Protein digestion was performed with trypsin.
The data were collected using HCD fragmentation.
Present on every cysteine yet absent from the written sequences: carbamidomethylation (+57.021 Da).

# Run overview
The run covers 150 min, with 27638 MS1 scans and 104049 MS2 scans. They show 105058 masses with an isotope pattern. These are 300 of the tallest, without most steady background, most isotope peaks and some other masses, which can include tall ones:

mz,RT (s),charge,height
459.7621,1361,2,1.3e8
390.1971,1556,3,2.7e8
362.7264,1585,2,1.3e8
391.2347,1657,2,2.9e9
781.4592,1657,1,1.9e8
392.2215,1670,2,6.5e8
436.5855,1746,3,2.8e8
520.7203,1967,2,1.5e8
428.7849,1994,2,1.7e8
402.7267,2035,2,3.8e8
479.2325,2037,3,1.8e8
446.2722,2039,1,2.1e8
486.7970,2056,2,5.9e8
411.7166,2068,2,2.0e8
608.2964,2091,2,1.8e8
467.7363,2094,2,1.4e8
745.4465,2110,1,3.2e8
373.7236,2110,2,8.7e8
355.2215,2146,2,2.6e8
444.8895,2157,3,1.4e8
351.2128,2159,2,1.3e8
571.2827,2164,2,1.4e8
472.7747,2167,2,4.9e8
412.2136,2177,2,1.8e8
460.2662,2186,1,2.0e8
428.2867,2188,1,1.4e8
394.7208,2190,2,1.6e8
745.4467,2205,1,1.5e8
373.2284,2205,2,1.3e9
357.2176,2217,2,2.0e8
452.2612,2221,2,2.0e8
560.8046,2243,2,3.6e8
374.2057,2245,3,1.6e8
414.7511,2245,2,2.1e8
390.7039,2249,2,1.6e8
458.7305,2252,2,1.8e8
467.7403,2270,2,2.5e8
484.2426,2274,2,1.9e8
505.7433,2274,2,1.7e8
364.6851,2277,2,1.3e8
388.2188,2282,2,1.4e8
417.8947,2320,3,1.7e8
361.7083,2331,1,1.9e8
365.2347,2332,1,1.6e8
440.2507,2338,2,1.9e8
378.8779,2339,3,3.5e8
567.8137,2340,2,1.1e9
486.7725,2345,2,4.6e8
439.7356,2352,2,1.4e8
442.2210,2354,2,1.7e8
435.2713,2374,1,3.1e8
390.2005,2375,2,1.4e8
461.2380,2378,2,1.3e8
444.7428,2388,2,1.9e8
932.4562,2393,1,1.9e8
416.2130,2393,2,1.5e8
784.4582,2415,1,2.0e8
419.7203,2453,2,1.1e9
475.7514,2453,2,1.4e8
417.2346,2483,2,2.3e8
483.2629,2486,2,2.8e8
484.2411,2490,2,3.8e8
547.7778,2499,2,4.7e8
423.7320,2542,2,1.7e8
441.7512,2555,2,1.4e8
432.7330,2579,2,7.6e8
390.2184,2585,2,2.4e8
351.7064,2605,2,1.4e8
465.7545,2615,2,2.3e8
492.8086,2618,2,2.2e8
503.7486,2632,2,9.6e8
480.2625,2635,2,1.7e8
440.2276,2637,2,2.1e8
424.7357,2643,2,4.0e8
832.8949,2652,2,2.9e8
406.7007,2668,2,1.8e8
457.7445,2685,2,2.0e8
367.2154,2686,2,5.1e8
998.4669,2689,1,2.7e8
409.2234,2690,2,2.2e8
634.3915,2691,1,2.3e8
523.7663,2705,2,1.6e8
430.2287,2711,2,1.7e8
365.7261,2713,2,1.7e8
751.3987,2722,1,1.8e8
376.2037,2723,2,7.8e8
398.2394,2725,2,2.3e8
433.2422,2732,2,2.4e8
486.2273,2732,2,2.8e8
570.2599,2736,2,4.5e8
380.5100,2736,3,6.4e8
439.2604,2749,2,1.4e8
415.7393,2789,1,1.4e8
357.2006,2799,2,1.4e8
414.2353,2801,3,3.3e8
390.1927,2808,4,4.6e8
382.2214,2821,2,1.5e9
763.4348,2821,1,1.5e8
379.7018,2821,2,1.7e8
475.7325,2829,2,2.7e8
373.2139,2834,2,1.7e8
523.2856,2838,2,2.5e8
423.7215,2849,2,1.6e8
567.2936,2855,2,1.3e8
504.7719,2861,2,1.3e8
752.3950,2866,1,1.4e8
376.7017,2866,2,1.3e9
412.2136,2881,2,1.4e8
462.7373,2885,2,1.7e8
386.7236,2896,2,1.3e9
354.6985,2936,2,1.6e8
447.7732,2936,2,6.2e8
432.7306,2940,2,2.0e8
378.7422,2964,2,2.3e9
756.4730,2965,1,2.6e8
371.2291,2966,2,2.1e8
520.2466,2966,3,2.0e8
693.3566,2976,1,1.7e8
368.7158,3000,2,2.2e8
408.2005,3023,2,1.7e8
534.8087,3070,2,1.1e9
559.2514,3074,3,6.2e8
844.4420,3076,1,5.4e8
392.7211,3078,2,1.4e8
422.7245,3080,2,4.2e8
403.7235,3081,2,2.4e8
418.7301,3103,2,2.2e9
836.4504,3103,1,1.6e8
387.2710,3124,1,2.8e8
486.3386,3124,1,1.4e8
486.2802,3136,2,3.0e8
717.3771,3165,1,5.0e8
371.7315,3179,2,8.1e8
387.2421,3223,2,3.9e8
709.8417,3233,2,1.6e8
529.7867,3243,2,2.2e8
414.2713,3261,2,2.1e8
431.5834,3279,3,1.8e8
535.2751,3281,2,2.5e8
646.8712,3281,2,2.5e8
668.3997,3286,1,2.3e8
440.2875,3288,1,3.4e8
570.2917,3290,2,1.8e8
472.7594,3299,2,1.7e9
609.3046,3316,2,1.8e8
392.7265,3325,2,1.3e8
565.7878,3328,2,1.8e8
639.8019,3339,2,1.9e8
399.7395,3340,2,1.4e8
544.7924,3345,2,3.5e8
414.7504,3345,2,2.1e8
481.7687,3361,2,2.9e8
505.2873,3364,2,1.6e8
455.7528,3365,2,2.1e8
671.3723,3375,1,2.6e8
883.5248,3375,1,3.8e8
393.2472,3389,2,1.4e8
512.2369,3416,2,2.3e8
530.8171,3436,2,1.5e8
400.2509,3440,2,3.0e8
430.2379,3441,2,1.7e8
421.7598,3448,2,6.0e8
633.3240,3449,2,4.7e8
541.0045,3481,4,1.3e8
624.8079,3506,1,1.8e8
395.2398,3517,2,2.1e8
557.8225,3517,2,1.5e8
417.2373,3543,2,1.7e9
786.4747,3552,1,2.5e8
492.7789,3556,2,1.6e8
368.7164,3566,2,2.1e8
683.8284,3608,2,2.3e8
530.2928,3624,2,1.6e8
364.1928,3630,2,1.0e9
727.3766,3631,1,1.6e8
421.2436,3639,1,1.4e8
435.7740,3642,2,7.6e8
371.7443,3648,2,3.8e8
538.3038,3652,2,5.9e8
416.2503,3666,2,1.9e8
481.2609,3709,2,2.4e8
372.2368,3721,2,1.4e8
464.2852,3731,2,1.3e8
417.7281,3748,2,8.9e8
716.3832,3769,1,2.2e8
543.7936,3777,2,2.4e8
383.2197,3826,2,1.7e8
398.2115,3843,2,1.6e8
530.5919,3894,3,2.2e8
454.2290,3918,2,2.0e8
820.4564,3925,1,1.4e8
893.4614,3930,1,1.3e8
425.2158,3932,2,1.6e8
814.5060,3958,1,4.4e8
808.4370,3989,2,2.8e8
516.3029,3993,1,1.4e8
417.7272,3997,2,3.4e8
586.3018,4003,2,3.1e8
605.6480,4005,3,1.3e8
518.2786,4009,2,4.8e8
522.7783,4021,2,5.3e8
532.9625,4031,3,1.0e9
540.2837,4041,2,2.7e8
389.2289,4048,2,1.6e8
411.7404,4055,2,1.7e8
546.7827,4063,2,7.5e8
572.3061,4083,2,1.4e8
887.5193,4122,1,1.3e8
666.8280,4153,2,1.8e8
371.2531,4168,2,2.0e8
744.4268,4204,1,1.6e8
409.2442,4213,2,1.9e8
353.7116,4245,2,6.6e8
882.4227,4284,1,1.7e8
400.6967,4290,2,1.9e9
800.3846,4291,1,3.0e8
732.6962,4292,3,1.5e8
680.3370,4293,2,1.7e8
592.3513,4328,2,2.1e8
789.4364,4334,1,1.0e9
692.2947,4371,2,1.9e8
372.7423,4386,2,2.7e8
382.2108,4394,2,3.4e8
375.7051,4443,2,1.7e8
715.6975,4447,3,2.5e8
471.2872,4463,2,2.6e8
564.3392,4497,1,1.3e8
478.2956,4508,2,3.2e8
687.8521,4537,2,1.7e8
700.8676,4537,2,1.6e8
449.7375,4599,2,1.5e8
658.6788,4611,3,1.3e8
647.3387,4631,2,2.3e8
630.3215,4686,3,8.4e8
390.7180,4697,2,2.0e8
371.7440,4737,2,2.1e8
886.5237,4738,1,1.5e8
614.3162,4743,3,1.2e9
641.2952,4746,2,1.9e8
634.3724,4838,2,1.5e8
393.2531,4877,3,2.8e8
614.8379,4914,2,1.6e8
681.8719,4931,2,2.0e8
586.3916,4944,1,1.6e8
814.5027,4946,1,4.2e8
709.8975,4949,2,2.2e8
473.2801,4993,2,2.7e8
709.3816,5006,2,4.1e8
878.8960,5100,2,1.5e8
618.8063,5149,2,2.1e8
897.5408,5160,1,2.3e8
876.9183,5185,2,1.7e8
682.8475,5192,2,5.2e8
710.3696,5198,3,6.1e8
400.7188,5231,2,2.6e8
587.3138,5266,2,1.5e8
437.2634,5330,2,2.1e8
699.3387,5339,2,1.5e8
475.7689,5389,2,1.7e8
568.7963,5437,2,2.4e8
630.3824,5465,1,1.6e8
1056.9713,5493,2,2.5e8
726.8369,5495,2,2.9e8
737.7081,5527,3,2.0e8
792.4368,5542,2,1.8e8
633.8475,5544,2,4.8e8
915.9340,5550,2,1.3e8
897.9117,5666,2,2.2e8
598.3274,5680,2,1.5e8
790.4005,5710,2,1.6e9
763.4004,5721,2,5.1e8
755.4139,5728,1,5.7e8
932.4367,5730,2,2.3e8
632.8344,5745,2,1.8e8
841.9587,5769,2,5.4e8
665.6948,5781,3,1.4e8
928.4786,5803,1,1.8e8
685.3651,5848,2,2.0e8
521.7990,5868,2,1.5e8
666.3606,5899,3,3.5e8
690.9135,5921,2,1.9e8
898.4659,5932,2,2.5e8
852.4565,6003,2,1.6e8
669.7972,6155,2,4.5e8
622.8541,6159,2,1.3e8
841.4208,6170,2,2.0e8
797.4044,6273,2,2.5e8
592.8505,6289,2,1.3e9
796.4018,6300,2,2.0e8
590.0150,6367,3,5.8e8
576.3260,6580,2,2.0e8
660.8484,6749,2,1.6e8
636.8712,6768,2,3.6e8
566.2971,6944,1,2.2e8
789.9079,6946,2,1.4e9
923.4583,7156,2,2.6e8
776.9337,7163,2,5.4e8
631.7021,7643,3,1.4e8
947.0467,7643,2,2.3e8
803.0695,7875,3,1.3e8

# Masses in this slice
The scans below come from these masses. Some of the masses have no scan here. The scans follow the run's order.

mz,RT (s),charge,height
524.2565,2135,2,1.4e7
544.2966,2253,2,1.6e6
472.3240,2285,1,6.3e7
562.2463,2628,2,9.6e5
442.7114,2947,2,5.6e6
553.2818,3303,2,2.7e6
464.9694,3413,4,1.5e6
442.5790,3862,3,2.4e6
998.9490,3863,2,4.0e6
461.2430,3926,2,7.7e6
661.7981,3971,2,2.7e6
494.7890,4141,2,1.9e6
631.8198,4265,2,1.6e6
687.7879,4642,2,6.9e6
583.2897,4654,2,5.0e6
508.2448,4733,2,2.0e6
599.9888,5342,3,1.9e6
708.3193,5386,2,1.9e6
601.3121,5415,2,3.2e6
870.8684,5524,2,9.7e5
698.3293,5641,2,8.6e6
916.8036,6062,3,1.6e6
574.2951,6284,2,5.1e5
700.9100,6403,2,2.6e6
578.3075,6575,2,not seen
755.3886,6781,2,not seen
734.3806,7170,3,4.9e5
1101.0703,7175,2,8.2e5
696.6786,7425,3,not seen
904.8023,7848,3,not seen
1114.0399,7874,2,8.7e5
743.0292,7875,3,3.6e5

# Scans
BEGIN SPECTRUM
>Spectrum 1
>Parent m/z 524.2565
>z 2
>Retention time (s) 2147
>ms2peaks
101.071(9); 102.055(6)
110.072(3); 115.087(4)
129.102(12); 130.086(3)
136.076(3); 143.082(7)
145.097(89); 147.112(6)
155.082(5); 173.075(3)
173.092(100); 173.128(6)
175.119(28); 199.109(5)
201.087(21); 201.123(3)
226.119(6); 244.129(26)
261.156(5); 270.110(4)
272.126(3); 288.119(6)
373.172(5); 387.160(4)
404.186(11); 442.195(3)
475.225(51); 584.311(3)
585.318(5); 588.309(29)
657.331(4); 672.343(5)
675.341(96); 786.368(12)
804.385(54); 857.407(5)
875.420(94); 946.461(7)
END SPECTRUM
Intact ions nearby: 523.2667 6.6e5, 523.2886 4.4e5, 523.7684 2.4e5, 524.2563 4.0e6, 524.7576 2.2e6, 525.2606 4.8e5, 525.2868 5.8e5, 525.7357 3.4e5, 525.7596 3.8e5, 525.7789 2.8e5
Top hit: TAAESIANDR
ID confidence: high, 99%
Fragment annotation: {"173.092": "b_2", "675.341": "y_6", "875.420": "y_8", "145.097": "a_2", "804.385": "y_7", "475.225": "y_4", "588.309": "y_5", "175.119": "y_1", "244.129": "b_3", "201.087": "AE internal", "786.368": "y_7-H2O", "404.186": "y_3", "946.461": "y_9", "143.082": "AA internal", "288.119": "AES internal", "102.055": "imm E", "226.119": "b_3-H2O", "173.128": "SI-CO internal", "373.172": "b_4", "857.407": "y_8-H2O", "155.082": "b_2-H2O", "115.087": "AA-CO internal", "270.110": "AES-H2O internal", "657.331": "y_6-H2O", "387.160": "y_3-NH3", "272.126": "AAE internal", "442.195": "b_5-H2O", "201.123": "SI internal"}

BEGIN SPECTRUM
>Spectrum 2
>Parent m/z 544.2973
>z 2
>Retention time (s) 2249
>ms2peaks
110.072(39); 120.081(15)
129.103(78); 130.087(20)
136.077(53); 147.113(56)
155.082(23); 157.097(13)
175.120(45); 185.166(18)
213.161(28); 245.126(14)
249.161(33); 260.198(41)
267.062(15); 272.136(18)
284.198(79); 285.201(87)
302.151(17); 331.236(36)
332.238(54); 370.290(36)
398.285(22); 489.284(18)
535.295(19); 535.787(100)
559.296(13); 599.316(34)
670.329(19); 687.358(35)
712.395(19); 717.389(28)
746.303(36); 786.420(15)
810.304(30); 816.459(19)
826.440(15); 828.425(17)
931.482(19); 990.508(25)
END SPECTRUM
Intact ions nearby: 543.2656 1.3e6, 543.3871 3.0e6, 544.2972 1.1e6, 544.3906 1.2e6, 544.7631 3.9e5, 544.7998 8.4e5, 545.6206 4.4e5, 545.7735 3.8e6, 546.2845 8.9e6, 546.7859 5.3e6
Top hit: RDVVEINSR
ID confidence: high, 99%
Fragment annotation: {"535.787": "precursor-NH3++", "175.120": "y_1", "599.316": "b_5", "717.389": "y_6", "931.482": "y_8", "712.395": "b_6", "816.459": "y_7", "535.295": "precursor-H2O++", "272.136": "b_2", "489.284": "y_4", "826.440": "b_7", "245.126": "y_2-NH3"}

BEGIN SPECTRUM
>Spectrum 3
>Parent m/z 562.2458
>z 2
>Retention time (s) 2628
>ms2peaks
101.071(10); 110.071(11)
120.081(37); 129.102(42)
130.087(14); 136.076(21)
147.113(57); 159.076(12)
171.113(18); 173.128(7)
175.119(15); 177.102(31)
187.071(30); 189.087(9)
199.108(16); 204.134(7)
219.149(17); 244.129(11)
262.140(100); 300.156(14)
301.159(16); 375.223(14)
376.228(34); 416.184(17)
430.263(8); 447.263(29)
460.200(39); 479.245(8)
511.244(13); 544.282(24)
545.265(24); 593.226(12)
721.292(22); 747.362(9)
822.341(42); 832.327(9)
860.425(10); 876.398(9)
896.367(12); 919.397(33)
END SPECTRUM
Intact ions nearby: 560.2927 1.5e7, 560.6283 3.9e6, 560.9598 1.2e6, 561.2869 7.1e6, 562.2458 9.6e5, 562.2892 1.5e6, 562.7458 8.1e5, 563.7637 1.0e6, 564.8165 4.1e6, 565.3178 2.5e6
Top hit: GFPTQEECR
ID confidence: high, 99%
Fragment annotation: {"822.341": "y_6", "460.200": "y_7++", "120.081": "imm F", "919.397": "y_7", "177.102": "a_2", "721.292": "y_5", "175.119": "y_1", "101.071": "imm Q"}

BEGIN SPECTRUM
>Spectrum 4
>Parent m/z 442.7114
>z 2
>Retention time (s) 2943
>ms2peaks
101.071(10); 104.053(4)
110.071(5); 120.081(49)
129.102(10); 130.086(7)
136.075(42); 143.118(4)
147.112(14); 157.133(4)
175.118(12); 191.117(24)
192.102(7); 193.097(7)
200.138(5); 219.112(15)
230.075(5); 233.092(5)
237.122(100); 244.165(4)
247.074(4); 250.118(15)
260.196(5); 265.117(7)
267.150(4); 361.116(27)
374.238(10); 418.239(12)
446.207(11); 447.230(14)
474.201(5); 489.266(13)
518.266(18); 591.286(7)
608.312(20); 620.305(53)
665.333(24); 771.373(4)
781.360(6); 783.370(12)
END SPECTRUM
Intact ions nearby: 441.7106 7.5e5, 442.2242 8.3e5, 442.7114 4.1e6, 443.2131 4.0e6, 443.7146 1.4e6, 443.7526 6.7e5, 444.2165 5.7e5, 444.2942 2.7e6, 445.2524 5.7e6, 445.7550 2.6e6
Top hit: TYMDNIK
ID confidence: high, 99%
Fragment annotation: {"237.122": "a_2", "620.305": "y_5", "136.075": "imm Y", "361.116": "MDN internal", "147.112": "y_1", "489.266": "y_4", "783.370": "y_6", "129.102": "y_1-H2O", "374.238": "y_3", "265.117": "b_2", "130.086": "y_1-NH3", "230.075": "DN internal", "260.196": "y_2", "474.201": "MDNI internal", "104.053": "imm M", "247.074": "MD internal"}

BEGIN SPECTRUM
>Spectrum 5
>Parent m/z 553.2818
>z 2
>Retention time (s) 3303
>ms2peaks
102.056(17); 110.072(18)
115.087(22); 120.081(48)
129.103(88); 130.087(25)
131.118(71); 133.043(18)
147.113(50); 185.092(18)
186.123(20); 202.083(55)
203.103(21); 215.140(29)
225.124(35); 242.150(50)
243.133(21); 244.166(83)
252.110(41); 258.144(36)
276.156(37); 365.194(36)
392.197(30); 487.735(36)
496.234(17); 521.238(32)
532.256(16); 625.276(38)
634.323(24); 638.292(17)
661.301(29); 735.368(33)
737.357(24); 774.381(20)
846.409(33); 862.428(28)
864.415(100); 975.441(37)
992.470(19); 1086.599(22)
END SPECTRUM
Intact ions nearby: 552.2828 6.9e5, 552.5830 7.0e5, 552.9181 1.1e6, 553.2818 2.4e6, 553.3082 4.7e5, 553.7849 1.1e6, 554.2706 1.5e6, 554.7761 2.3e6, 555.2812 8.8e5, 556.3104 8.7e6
Top hit: LQETLENMK
ID confidence: high, 99%
Fragment annotation: {"864.415": "y_7", "129.103": "y_1-H2O", "147.113": "y_1", "242.150": "b_2", "975.441": "y_8-NH3", "487.735": "y_8-H2O++", "225.124": "b_2-NH3", "735.368": "y_6", "846.409": "y_7-H2O", "521.238": "y_4", "392.197": "y_3", "130.087": "y_1-NH3", "634.323": "y_5", "992.470": "y_8", "102.056": "imm E"}
Looks chimeric with: NHIMEPCIECQPK (3+), giving y_2 244.166, b_2 252.110, b_3 365.194, b_4 496.234, y_4 532.256, b_5 625.276, y_5 661.301, y_6 774.381

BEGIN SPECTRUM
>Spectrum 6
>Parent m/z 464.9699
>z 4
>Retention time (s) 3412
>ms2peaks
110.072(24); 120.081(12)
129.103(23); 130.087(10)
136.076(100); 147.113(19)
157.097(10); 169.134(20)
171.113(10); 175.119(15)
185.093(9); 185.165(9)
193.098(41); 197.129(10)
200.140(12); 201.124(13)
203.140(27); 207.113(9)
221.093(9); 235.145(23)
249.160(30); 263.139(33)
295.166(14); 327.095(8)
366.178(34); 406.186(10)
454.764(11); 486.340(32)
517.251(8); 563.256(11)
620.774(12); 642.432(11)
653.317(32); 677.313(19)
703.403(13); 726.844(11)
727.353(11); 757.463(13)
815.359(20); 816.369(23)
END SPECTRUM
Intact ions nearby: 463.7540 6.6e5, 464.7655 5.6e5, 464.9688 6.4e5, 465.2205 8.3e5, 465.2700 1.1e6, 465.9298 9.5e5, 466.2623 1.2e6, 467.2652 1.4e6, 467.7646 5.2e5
Top hit: GYSPVLDCHTAHIACR
ID confidence: high, 99%
Fragment annotation: {"136.076": "imm Y", "193.098": "a_2", "110.072": "imm H", "677.313": "y_11++", "175.119": "y_1", "620.774": "y_10++", "726.844": "y_12++", "563.256": "y_9++", "406.186": "y_3", "221.093": "b_2", "517.251": "y_13+++"}

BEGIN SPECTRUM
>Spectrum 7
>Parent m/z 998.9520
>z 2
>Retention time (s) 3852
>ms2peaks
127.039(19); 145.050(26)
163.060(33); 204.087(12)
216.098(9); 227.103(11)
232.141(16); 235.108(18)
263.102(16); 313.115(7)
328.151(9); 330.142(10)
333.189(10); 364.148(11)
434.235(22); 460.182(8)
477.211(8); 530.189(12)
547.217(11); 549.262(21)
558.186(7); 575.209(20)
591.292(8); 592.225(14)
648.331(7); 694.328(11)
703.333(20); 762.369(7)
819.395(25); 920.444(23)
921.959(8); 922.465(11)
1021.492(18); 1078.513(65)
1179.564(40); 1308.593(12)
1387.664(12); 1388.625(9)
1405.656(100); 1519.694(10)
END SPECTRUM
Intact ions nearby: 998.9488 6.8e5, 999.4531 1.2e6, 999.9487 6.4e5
Top hit: DFTNNPETGTTGNVDTTGR
ID confidence: high, 99%
Fragment annotation: {"1405.656": "y_14", "1078.513": "y_11", "1179.564": "y_12", "819.395": "y_8", "920.444": "y_9", "434.235": "y_4", "549.262": "y_5", "703.333": "y_14++", "575.209": "b_5-NH3", "1021.492": "y_10", "235.108": "a_2", "232.141": "y_2", "263.102": "b_2", "1308.593": "y_13", "364.148": "b_3", "227.103": "PE internal", "694.328": "y_14-H2O++", "333.189": "y_3", "330.142": "TNN internal", "1519.694": "y_15", "216.098": "TN internal", "1388.625": "y_14-NH3", "328.151": "PET internal", "477.211": "FTNN internal", "460.182": "b_4-H2O", "762.369": "y_7", "648.331": "y_6"}

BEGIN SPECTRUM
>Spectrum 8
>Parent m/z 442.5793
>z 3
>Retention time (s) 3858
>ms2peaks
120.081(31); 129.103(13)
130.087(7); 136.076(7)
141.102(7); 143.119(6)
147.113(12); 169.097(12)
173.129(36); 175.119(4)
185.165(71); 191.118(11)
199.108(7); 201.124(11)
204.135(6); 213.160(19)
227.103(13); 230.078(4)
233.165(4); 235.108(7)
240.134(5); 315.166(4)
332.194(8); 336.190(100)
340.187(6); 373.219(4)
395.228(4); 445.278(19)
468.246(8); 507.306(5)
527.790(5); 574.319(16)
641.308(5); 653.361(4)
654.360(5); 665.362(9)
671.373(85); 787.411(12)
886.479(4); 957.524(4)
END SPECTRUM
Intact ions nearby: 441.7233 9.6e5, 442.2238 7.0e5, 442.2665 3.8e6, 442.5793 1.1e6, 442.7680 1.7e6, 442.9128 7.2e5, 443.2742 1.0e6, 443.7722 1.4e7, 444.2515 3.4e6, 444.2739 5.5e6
Top hit: SIAPAVFGHEAVK
ID confidence: high, 99%
Fragment annotation: {"173.129": "a_2", "120.081": "imm F", "129.103": "y_1-H2O", "147.113": "y_1", "787.411": "y_7", "201.124": "b_2", "130.087": "y_1-NH3", "527.790": "y_10++", "240.134": "APA internal", "886.479": "y_8", "957.524": "y_9"}

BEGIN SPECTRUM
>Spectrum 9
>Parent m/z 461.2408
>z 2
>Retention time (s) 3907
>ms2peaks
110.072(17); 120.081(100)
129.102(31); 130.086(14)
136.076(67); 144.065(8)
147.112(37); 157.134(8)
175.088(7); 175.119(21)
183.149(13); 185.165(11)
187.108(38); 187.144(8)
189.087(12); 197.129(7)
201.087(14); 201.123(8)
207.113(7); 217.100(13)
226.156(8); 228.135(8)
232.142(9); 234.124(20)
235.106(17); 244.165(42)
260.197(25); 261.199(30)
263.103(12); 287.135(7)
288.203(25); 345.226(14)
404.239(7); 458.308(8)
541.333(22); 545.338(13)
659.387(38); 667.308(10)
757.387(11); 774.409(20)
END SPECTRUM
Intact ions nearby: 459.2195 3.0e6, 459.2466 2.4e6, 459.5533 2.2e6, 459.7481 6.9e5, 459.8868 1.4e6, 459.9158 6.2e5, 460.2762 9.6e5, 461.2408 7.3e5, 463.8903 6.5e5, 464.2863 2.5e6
Top hit: FDNSLIGR
ID confidence: high, 99%
Fragment annotation: {"120.081": "imm F", "659.387": "y_6", "175.119": "y_1", "774.409": "y_7", "235.106": "a_2", "345.226": "y_3", "545.338": "y_5", "263.103": "b_2", "757.387": "y_7-NH3", "232.142": "y_2", "458.308": "y_4"}

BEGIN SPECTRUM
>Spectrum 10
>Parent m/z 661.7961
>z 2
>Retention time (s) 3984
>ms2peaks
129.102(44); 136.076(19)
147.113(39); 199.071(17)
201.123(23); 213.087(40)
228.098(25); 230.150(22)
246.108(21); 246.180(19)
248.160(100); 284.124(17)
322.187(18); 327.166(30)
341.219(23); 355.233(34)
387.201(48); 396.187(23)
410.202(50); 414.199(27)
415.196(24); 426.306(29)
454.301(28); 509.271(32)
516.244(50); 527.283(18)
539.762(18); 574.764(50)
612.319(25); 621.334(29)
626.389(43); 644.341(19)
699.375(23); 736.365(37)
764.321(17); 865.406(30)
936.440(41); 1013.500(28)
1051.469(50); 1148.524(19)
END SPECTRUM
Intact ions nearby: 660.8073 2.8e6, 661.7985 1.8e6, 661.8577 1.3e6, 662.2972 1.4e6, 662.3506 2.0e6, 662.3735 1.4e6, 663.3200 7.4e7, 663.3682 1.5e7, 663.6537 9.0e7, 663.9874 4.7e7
Top hit: SSPDAEDAVEFR
ID confidence: high, 99%
Fragment annotation: {"574.764": "y_10++", "1051.469": "y_9", "936.440": "y_8", "736.365": "y_6", "865.406": "y_7", "621.334": "y_5", "1148.524": "y_10", "322.187": "y_2", "284.124": "PDA internal"}

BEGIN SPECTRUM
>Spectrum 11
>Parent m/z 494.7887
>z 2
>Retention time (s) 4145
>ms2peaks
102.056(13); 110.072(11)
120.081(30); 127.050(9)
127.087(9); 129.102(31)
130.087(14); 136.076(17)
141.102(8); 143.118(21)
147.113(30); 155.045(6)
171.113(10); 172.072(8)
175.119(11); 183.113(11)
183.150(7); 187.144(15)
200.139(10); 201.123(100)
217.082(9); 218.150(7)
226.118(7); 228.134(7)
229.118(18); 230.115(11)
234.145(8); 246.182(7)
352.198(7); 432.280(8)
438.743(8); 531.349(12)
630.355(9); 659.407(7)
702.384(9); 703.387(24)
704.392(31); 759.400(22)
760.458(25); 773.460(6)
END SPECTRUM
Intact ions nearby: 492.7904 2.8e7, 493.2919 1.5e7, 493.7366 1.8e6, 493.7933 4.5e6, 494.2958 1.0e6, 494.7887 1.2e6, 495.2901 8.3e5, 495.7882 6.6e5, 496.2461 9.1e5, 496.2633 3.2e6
Top hit: DLTQVSVVK
ID confidence: high, 99%
Fragment annotation: {"201.123": "a_2", "129.102": "y_1-H2O", "147.113": "y_1", "760.458": "y_7", "229.118": "b_2", "130.087": "y_1-NH3", "531.349": "y_5", "432.280": "y_4", "659.407": "y_6", "246.182": "y_2"}

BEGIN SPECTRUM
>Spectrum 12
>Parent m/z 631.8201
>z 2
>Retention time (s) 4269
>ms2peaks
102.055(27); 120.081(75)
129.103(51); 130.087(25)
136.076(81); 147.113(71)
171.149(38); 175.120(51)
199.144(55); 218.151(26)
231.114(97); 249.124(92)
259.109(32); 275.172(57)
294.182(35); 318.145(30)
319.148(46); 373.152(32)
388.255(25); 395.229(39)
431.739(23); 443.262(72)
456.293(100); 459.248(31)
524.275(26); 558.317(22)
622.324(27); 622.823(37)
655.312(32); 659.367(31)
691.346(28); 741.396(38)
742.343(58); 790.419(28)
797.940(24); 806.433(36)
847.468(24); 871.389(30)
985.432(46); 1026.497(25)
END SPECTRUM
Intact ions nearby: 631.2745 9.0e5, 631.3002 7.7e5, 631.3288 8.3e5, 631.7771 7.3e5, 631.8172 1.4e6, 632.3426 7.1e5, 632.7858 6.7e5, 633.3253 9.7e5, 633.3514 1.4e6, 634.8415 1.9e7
Top hit: LGNGDFTVFHR
ID confidence: fairly high, 90%
Fragment annotation: {"120.081": "imm F", "175.120": "y_1", "806.433": "y_6", "459.248": "y_3", "659.367": "y_5", "558.317": "y_4"}

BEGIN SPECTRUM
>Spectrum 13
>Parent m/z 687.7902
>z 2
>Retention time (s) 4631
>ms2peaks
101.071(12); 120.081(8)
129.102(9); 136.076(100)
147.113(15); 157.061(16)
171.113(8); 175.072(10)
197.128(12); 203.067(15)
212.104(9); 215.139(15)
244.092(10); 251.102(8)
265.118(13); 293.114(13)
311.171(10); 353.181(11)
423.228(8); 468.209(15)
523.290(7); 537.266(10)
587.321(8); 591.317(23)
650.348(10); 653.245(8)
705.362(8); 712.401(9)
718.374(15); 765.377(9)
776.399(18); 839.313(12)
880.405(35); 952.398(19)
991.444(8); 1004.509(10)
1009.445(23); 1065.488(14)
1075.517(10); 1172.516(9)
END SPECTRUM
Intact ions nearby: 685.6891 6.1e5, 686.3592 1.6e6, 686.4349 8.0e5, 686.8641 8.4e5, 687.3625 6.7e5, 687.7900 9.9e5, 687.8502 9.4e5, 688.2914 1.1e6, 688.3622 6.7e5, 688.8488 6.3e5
Top hit: SDYEDDLNFEK
ID confidence: high, 99%
Fragment annotation: {"136.076": "imm Y", "880.405": "y_7", "1009.445": "y_8", "147.113": "y_1", "203.067": "b_2", "265.118": "YE-CO internal", "293.114": "YE internal", "650.348": "y_5", "537.266": "y_4", "175.072": "a_2", "129.102": "y_1-H2O", "1172.516": "y_9", "765.377": "y_6", "120.081": "imm F", "991.444": "y_8-H2O", "423.228": "y_3"}

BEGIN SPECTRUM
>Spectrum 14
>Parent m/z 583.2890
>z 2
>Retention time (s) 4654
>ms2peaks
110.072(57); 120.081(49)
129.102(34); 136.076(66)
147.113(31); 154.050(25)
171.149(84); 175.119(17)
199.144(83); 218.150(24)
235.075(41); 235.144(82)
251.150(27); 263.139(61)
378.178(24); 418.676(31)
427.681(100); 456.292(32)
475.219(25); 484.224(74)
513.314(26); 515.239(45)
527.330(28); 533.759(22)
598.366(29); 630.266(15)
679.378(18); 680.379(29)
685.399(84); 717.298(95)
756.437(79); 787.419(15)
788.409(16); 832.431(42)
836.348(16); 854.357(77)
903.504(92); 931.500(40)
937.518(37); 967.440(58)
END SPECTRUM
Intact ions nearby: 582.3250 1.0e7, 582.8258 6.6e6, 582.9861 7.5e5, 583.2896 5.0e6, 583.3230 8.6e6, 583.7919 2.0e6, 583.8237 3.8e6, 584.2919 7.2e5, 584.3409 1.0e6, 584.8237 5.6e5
Top hit: VVLHSDHCAK
ID confidence: fairly high, 90%
Fragment annotation: {"427.681": "y_7++", "717.298": "y_6", "171.149": "a_2", "199.144": "b_2", "854.357": "y_7", "484.224": "y_8++", "967.440": "y_8", "110.072": "imm H", "515.239": "y_4", "129.102": "y_1-H2O", "147.113": "y_1", "418.676": "y_7-H2O++", "251.150": "LH internal", "475.219": "y_8-H2O++", "218.150": "y_2", "378.178": "y_3", "533.759": "y_9++", "788.409": "b_7", "836.348": "y_7-H2O", "630.266": "y_5"}

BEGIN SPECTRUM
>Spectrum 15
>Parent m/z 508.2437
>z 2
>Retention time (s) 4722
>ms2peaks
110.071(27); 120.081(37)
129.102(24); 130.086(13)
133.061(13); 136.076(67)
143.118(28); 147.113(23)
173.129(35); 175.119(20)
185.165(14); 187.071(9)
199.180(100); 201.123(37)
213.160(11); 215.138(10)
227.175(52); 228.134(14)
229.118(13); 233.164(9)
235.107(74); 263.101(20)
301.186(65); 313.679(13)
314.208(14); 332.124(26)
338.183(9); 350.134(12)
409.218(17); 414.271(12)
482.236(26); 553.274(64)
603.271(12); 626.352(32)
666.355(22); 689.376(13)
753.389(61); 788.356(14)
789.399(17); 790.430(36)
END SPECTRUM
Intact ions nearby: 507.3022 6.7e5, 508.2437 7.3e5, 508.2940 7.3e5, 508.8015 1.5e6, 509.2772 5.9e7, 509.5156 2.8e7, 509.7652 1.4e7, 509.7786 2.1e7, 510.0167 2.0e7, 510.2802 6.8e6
Top hit: DFSLAGSYR
ID confidence: high, 99%
Fragment annotation: {"235.107": "a_2", "136.076": "imm Y", "553.274": "y_5", "753.389": "y_7", "120.081": "imm F", "482.236": "y_4", "332.124": "b_3-H2O", "666.355": "y_6", "263.101": "b_2", "175.119": "y_1", "350.134": "b_3", "338.183": "y_2"}

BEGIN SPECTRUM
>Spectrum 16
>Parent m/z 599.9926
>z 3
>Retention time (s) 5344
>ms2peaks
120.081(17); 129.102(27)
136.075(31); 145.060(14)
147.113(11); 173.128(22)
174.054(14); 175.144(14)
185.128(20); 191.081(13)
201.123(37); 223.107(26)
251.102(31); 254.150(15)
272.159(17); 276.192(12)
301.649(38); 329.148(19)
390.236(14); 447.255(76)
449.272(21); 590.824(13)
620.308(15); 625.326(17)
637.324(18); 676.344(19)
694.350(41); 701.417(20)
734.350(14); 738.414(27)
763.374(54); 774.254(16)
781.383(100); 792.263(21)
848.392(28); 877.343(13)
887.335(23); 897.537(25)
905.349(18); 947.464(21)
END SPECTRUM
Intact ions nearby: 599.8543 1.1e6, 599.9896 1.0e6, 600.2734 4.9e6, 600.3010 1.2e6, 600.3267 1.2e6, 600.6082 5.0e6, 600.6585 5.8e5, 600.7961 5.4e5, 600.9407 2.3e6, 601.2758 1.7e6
Top hit: DLKPGNLLVNADCQLK
ID confidence: fairly high, 90%
Fragment annotation: {"201.123": "a_2", "848.392": "y_7", "129.102": "y_1-H2O", "738.414": "b_7", "947.464": "y_8", "625.326": "b_6", "734.350": "y_6", "147.113": "y_1"}

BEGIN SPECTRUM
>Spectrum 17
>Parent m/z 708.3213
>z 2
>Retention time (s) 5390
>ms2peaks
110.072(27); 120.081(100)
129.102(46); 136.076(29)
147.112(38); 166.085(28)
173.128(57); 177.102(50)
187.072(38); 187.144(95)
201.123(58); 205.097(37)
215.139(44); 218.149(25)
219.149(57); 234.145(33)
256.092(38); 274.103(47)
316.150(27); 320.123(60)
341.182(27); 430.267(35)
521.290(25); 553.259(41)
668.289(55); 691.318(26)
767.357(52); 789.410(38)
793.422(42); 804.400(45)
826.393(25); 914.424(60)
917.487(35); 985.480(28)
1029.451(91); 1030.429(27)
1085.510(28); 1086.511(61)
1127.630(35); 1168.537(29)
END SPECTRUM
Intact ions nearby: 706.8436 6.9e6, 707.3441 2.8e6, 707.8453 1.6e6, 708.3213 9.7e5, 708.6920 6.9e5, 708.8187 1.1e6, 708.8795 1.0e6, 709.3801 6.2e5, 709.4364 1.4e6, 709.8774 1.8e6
Top hit: ADSLDFVDGYDAK
ID confidence: high, 99%
Fragment annotation: {"120.081": "imm F", "1029.451": "y_9", "914.424": "y_8", "201.123": "y_2-NH3", "668.289": "y_6", "767.357": "y_7", "274.103": "b_3", "129.102": "y_1-H2O", "553.259": "y_5", "187.072": "b_2", "256.092": "b_3-H2O", "147.112": "y_1", "136.076": "imm Y", "316.150": "y_3-NH3", "218.149": "y_2"}

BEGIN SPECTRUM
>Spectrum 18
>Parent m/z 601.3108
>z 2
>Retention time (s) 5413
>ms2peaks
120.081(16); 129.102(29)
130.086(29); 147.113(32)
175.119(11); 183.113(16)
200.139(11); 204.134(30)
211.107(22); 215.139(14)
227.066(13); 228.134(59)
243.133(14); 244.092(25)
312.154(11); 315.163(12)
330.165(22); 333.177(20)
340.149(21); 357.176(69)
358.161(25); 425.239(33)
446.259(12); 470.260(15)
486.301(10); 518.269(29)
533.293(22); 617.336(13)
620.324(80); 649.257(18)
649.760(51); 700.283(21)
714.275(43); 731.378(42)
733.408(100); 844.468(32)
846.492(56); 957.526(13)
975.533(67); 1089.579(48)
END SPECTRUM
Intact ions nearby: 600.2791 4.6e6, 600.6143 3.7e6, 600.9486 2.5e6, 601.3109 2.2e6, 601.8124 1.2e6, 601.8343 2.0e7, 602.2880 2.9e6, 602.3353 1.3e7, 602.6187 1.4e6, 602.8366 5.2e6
Top hit: [Acetyl]-SDILNVSQQR
ID confidence: high, 99%
Fragment annotation: {"731.378": "y_6", "844.468": "y_7", "518.269": "y_4", "358.161": "b_3", "330.165": "a_3", "340.149": "b_3-H2O", "617.336": "y_5", "227.066": "b_2-H2O", "175.119": "y_1"}

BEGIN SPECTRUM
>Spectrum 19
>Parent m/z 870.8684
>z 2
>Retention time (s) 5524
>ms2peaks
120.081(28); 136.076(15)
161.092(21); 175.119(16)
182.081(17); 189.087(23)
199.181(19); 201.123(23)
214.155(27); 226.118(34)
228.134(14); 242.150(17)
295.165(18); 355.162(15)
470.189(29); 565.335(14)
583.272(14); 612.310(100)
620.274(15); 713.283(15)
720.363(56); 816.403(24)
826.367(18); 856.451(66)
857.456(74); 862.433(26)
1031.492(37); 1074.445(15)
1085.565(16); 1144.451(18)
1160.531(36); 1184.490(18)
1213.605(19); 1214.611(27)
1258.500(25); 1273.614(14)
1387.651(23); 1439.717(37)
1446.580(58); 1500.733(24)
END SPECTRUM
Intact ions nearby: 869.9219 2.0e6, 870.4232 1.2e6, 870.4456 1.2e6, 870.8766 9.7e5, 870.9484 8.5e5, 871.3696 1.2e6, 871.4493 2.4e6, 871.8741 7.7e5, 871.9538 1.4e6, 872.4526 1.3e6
Top hit: STNGDTHLGGEDFDIY
ID confidence: fairly high, 90%
Fragment annotation: {"1446.580": "b_14", "120.081": "imm F", "189.087": "b_2", "161.092": "a_2", "826.367": "b_8", "1184.490": "b_12", "295.165": "y_2", "182.081": "y_1", "136.076": "imm Y", "713.283": "b_7", "583.272": "y_10++", "228.134": "LGG internal"}

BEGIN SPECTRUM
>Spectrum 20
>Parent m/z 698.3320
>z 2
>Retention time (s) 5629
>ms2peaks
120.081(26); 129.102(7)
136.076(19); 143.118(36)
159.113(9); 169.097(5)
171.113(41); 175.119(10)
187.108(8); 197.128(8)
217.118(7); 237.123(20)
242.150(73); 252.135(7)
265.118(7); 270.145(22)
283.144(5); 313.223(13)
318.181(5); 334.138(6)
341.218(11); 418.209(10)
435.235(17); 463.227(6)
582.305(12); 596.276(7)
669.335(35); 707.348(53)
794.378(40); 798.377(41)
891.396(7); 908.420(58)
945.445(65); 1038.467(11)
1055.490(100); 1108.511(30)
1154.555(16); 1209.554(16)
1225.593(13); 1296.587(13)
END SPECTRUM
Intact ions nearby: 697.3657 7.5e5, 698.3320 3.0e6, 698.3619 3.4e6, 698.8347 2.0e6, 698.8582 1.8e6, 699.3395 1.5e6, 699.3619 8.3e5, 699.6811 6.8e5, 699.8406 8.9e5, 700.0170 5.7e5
Top hit: VSTYFESFPYR
ID confidence: high, 99%
Fragment annotation: {"945.445": "y_7", "798.377": "y_6", "669.335": "y_5", "1108.511": "y_8", "120.081": "imm F", "270.145": "b_3-H2O", "136.076": "imm Y", "435.235": "y_3", "1209.554": "y_9", "1296.587": "y_10", "582.305": "y_4", "418.209": "y_3-NH3", "175.119": "y_1", "159.113": "a_2", "187.108": "b_2", "596.276": "y_9-H2O++", "169.097": "b_2-H2O"}

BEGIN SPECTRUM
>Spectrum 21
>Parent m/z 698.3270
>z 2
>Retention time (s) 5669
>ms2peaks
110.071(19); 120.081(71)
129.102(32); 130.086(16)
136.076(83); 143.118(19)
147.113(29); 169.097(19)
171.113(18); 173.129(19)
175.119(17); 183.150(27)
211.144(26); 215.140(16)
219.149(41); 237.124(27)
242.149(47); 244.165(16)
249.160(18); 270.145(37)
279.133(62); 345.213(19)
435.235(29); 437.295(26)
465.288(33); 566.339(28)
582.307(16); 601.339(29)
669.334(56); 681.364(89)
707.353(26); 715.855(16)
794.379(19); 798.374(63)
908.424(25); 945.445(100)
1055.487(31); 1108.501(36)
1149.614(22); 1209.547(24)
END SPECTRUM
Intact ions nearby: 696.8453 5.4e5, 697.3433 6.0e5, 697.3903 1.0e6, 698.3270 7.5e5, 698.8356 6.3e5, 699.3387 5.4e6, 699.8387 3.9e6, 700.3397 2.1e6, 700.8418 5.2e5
The same precursor as scan 20. Recurring here: that scan's y_1, y_3, y_4, y_5, y_6, y_7, y_8 and y_9.
Top hit: VSTYFESFPYR
ID confidence: fairly high, 90%
Fragment annotation: {"945.445": "y_7", "136.076": "imm Y", "120.081": "imm F", "798.374": "y_6", "669.334": "y_5", "270.145": "b_3-H2O", "1108.501": "y_8", "435.235": "y_3", "1209.547": "y_9", "169.097": "b_2-H2O", "175.119": "y_1", "582.307": "y_4"}

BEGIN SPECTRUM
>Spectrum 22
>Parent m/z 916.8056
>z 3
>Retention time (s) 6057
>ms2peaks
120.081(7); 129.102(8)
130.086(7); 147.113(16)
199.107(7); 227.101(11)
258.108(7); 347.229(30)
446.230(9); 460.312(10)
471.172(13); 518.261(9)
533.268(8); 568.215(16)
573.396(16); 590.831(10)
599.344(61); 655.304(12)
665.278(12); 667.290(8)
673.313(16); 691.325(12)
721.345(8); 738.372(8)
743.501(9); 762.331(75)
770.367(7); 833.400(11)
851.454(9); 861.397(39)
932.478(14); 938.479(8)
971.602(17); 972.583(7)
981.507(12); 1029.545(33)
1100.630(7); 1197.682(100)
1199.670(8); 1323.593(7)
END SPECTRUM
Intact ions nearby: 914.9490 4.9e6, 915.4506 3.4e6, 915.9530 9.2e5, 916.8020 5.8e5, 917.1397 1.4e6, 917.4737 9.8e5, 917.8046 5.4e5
Top hit: ISSASSGTPPPPEEDVPENNGILISIK
ID confidence: fairly high, 90%
Fragment annotation: {"1197.682": "y_11", "599.344": "y_11++", "1029.545": "y_19++", "347.229": "y_3", "573.396": "y_5", "147.113": "y_1", "673.313": "b_8-H2O", "932.478": "y_17++", "471.172": "PEED internal", "691.325": "b_8", "665.278": "PPPEED internal", "227.101": "PE internal", "460.312": "y_4", "590.831": "y_11-NH3++", "743.501": "y_7", "518.261": "PPPPE internal", "129.102": "y_1-H2O", "667.290": "PPEEDV internal", "199.107": "TP internal", "770.367": "b_9-H2O", "1100.630": "y_10", "130.086": "y_1-NH3"}

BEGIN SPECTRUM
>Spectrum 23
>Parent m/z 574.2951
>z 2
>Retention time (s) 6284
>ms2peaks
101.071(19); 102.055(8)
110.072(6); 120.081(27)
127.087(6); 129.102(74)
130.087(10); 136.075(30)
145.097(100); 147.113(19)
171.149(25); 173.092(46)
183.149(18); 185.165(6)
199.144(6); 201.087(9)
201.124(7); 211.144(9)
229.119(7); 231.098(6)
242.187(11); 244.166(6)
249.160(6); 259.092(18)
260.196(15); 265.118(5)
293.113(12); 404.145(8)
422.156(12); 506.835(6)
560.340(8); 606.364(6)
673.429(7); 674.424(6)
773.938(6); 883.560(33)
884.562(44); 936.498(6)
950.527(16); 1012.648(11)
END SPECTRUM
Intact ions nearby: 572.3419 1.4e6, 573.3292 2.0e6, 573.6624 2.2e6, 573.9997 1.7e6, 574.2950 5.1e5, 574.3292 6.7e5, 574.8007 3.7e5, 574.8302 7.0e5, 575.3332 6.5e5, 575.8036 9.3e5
Top hit: no confident match

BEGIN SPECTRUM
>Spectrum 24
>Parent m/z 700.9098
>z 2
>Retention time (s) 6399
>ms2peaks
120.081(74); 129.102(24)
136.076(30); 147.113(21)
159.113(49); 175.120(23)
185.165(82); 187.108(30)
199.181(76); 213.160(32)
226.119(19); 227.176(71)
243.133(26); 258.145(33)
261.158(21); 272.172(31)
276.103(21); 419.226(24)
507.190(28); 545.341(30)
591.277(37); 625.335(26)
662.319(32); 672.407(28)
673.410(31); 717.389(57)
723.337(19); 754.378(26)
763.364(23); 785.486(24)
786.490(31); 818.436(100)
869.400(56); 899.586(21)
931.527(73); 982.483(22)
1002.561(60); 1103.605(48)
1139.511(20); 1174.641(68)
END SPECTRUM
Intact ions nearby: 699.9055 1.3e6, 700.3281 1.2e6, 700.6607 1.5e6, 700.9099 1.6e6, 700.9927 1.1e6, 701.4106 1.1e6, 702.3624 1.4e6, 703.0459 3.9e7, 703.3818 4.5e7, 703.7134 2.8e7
Top hit: LLATALTGDLSGLR
ID confidence: high, 99%
Fragment annotation: {"818.436": "y_8", "199.181": "a_2", "931.527": "y_9", "227.176": "b_2", "1174.641": "y_12", "1002.561": "y_10", "717.389": "y_7", "1103.605": "y_11", "258.145": "LSG internal", "545.341": "y_5", "175.120": "y_1"}

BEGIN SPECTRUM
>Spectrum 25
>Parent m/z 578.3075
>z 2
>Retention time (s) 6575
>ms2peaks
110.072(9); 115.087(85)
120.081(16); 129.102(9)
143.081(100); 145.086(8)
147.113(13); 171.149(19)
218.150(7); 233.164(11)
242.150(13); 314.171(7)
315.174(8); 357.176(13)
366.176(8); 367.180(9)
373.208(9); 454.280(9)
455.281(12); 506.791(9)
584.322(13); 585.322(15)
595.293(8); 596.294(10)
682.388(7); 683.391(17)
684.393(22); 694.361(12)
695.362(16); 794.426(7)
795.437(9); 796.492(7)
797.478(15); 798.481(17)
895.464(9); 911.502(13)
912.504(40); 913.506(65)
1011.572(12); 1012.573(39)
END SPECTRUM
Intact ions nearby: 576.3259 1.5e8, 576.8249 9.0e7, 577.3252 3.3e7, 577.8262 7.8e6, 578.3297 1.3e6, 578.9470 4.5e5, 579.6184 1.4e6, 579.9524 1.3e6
Top hit: not identified

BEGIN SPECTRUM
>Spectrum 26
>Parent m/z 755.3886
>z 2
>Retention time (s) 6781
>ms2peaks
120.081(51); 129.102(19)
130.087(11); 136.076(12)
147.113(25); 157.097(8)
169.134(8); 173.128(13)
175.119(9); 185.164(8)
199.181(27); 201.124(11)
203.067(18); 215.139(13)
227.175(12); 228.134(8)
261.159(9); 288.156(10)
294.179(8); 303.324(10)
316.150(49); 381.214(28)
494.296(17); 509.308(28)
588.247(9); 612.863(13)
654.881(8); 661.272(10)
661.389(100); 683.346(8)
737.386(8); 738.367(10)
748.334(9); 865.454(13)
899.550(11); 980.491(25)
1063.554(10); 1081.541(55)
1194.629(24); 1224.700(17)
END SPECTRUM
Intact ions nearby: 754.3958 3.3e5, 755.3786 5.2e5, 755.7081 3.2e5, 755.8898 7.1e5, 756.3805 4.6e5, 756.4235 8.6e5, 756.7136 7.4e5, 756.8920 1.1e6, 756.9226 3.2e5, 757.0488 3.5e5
Top hit: SDILTDEEILSFK
ID confidence: high, 99%
Fragment annotation: {"1081.541": "y_9", "120.081": "imm F", "316.150": "b_3", "381.214": "y_3", "199.181": "IL-CO internal", "147.113": "y_1", "980.491": "y_8", "1194.629": "y_10", "129.102": "y_1-H2O", "203.067": "b_2", "494.296": "y_4", "865.454": "y_7", "173.128": "LS-CO internal", "215.139": "LT internal", "227.175": "IL internal", "130.087": "y_1-NH3", "201.124": "LS internal", "288.156": "a_3", "294.179": "y_2"}

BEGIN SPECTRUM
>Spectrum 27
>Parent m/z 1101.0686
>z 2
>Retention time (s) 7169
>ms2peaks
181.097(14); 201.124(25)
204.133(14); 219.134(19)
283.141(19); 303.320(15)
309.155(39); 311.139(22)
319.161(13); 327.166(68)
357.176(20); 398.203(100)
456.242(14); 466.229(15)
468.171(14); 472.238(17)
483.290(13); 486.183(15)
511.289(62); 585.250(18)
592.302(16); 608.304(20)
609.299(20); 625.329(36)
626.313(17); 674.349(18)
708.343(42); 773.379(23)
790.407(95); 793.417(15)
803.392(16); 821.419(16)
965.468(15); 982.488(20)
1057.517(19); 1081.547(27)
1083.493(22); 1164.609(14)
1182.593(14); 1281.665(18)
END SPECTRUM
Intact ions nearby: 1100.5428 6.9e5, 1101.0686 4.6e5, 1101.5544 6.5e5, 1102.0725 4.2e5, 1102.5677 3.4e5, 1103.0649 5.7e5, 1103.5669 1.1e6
Top hit: VEGAVGNLGNAVTVTEDGTVVTV
ID confidence: fairly high, 90%
Fragment annotation: {"1081.547": "b_12", "201.124": "a_2", "609.299": "b_7-H2O", "982.488": "b_11", "357.176": "b_4", "219.134": "y_2", "1281.665": "b_14", "965.468": "b_11-NH3", "456.242": "b_5", "1182.593": "b_13", "1164.609": "b_13-H2O"}

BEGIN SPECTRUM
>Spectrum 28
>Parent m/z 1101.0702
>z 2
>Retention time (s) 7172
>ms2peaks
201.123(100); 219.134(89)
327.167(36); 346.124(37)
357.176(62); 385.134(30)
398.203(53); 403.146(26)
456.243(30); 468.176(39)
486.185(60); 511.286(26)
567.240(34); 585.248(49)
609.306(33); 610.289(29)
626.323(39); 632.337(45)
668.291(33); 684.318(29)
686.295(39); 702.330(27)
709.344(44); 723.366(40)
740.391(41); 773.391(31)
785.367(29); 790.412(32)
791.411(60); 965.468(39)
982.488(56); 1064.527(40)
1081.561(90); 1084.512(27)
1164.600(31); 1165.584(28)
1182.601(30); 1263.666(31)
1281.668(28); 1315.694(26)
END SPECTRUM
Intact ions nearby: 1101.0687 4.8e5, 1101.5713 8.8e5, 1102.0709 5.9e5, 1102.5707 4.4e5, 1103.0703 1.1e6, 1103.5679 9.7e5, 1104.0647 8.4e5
The same precursor as scan 27 and at about the same time. The peaks in common include that scan's b_4, b_5, b_11, b_12, b_13, b_14 and y_2.
Top hit: VEGAVGNLGNAVTVTEDGTVVTV
ID confidence: fairly high, 90%
Fragment annotation: {"201.123": "a_2", "1081.561": "b_12", "219.134": "y_2", "357.176": "b_4", "982.488": "b_11", "740.391": "b_8", "1064.527": "b_12-NH3", "723.366": "b_8-NH3", "965.468": "b_11-NH3", "346.124": "TED internal", "609.306": "b_7-H2O", "1263.666": "b_14-H2O", "1164.600": "b_13-H2O", "1182.601": "b_13", "456.243": "b_5", "610.289": "b_7-NH3", "1281.668": "b_14", "1165.584": "b_13-NH3", "403.146": "TEDG internal"}

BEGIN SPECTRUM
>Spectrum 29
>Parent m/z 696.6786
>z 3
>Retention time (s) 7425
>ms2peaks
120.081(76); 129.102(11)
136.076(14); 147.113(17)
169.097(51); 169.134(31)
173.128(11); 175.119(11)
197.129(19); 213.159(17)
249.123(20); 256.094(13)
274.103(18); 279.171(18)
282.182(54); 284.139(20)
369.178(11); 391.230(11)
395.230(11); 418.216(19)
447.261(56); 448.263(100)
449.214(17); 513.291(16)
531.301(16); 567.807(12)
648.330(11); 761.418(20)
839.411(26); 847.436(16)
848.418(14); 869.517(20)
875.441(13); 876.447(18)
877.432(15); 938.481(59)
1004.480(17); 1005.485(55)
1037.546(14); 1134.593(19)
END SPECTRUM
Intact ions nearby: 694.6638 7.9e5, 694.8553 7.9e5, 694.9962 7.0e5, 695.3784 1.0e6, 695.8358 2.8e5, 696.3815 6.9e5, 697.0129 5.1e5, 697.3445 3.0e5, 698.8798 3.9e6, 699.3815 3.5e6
Top hit: LEQDFSSFPVVTDDITFK
ID confidence: fairly high, 90%
Fragment annotation: {"120.081": "imm F", "938.481": "y_8", "839.411": "y_7", "1134.593": "y_10", "147.113": "y_1", "1037.546": "y_9", "567.807": "y_10++", "129.102": "y_1-H2O", "395.230": "y_3"}

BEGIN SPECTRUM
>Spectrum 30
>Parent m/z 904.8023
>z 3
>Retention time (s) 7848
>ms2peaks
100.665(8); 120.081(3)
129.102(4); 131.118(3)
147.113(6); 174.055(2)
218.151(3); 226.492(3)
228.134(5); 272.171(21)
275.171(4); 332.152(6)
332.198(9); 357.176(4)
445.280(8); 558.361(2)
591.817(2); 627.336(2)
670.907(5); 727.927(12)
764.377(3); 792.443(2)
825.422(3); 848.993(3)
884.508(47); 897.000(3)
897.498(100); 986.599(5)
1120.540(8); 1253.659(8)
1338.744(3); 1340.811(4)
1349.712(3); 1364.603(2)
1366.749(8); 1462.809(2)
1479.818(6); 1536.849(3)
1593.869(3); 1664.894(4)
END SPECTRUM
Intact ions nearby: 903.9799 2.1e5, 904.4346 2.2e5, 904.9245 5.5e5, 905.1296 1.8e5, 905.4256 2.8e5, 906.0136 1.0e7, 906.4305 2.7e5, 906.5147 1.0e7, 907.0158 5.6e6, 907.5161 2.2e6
Top hit: QQVYTPLTQIDFSQSLVSQLDSSK
ID confidence: low, 45%
Fragment annotation: {"147.113": "y_1", "129.102": "y_1-H2O", "764.377": "y_7", "120.081": "imm F"}

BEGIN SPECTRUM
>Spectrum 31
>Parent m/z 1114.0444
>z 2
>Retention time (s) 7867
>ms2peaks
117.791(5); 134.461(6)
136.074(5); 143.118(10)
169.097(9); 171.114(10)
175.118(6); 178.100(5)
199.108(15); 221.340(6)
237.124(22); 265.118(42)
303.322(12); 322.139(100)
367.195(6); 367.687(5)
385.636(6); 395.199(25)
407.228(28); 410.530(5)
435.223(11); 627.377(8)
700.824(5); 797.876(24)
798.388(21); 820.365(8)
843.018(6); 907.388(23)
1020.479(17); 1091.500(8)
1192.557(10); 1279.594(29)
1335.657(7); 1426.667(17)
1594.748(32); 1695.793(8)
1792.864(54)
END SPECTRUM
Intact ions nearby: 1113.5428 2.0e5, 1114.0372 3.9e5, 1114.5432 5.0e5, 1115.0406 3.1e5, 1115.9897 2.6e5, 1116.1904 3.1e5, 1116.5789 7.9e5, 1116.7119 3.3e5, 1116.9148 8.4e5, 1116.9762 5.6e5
Top hit: TYGIPTPAFSTALSFYDGYR
ID confidence: high, 99%
Fragment annotation: {"322.139": "b_3", "1792.864": "y_16", "265.118": "b_2", "1594.748": "y_14", "1279.594": "y_11", "407.228": "a_4", "395.199": "y_3", "797.876": "y_14++", "907.388": "y_7", "237.124": "a_2", "1020.479": "y_8", "1426.667": "y_12", "199.108": "PT internal", "435.223": "b_4", "171.114": "GI internal", "143.118": "GI-CO internal", "1192.557": "y_10", "169.097": "PA internal", "1695.793": "y_15", "820.365": "y_6", "1091.500": "y_9", "175.118": "y_1", "367.195": "PTPA internal", "136.074": "imm Y"}

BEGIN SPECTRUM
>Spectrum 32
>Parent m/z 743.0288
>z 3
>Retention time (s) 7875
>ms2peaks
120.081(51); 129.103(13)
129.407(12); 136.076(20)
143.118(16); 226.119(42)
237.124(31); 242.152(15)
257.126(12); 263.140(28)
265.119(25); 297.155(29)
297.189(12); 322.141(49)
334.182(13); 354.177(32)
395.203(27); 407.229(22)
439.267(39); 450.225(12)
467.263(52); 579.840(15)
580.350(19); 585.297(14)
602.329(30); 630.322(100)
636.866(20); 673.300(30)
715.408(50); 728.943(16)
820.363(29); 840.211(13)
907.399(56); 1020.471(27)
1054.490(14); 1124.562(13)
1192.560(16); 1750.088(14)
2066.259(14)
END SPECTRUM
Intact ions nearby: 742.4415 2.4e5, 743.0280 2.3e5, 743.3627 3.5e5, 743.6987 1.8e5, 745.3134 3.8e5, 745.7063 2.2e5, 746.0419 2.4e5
The same neutral mass as scan 31, at another charge and at about the same time. The peaks in common include scan 31's b_2, b_3, y_3, y_6, y_7, y_8 and y_10.
Top hit: TYGIPTPAFSTALSFYDGYR
ID confidence: fairly high, 90%
Fragment annotation: {"907.399": "y_7", "120.081": "imm F", "322.141": "b_3", "237.124": "a_2", "673.300": "y_5", "820.363": "y_6", "1020.471": "y_8", "395.203": "y_3", "265.119": "b_2", "136.076": "imm Y", "1192.560": "y_10", "1054.490": "y_19-H2O++"}

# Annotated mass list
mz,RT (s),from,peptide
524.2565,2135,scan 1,TAAESIANDR
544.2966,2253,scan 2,RDVVEINSR
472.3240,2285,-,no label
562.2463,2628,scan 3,GFPTQEECR
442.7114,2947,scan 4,TYMDNIK
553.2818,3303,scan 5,LQETLENMK
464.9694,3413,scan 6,GYSPVLDCHTAHIACR
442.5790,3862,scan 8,SIAPAVFGHEAVK
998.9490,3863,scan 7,DFTNNPETGTTGNVDTTGR
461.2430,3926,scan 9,FDNSLIGR
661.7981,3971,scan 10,SSPDAEDAVEFR
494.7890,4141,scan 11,DLTQVSVVK
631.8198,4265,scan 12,LGNGDFTVFHR
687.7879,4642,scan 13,SDYEDDLNFEK
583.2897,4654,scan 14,VVLHSDHCAK
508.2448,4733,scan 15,DFSLAGSYR
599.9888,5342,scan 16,DLKPGNLLVNADCQLK
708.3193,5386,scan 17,ADSLDFVDGYDAK
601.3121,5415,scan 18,[Acetyl]-SDILNVSQQR
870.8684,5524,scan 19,STNGDTHLGGEDFDIY
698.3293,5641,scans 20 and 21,VSTYFESFPYR
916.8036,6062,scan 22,ISSASSGTPPPPEEDVPENNGILISIK
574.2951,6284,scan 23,no label
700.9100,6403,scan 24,LLATALTGDLSGLR
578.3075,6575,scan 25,no label
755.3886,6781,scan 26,SDILTDEEILSFK
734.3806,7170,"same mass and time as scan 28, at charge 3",VEGAVGNLGNAVTVTEDGTVVTV
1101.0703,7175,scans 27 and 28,VEGAVGNLGNAVTVTEDGTVVTV
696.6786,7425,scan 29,LEQDFSSFPVVTDDITFK
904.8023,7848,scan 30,QQVYTPLTQIDFSQSLVSQLDSSK (only a guess)
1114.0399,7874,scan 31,TYGIPTPAFSTALSFYDGYR
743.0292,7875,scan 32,TYGIPTPAFSTALSFYDGYR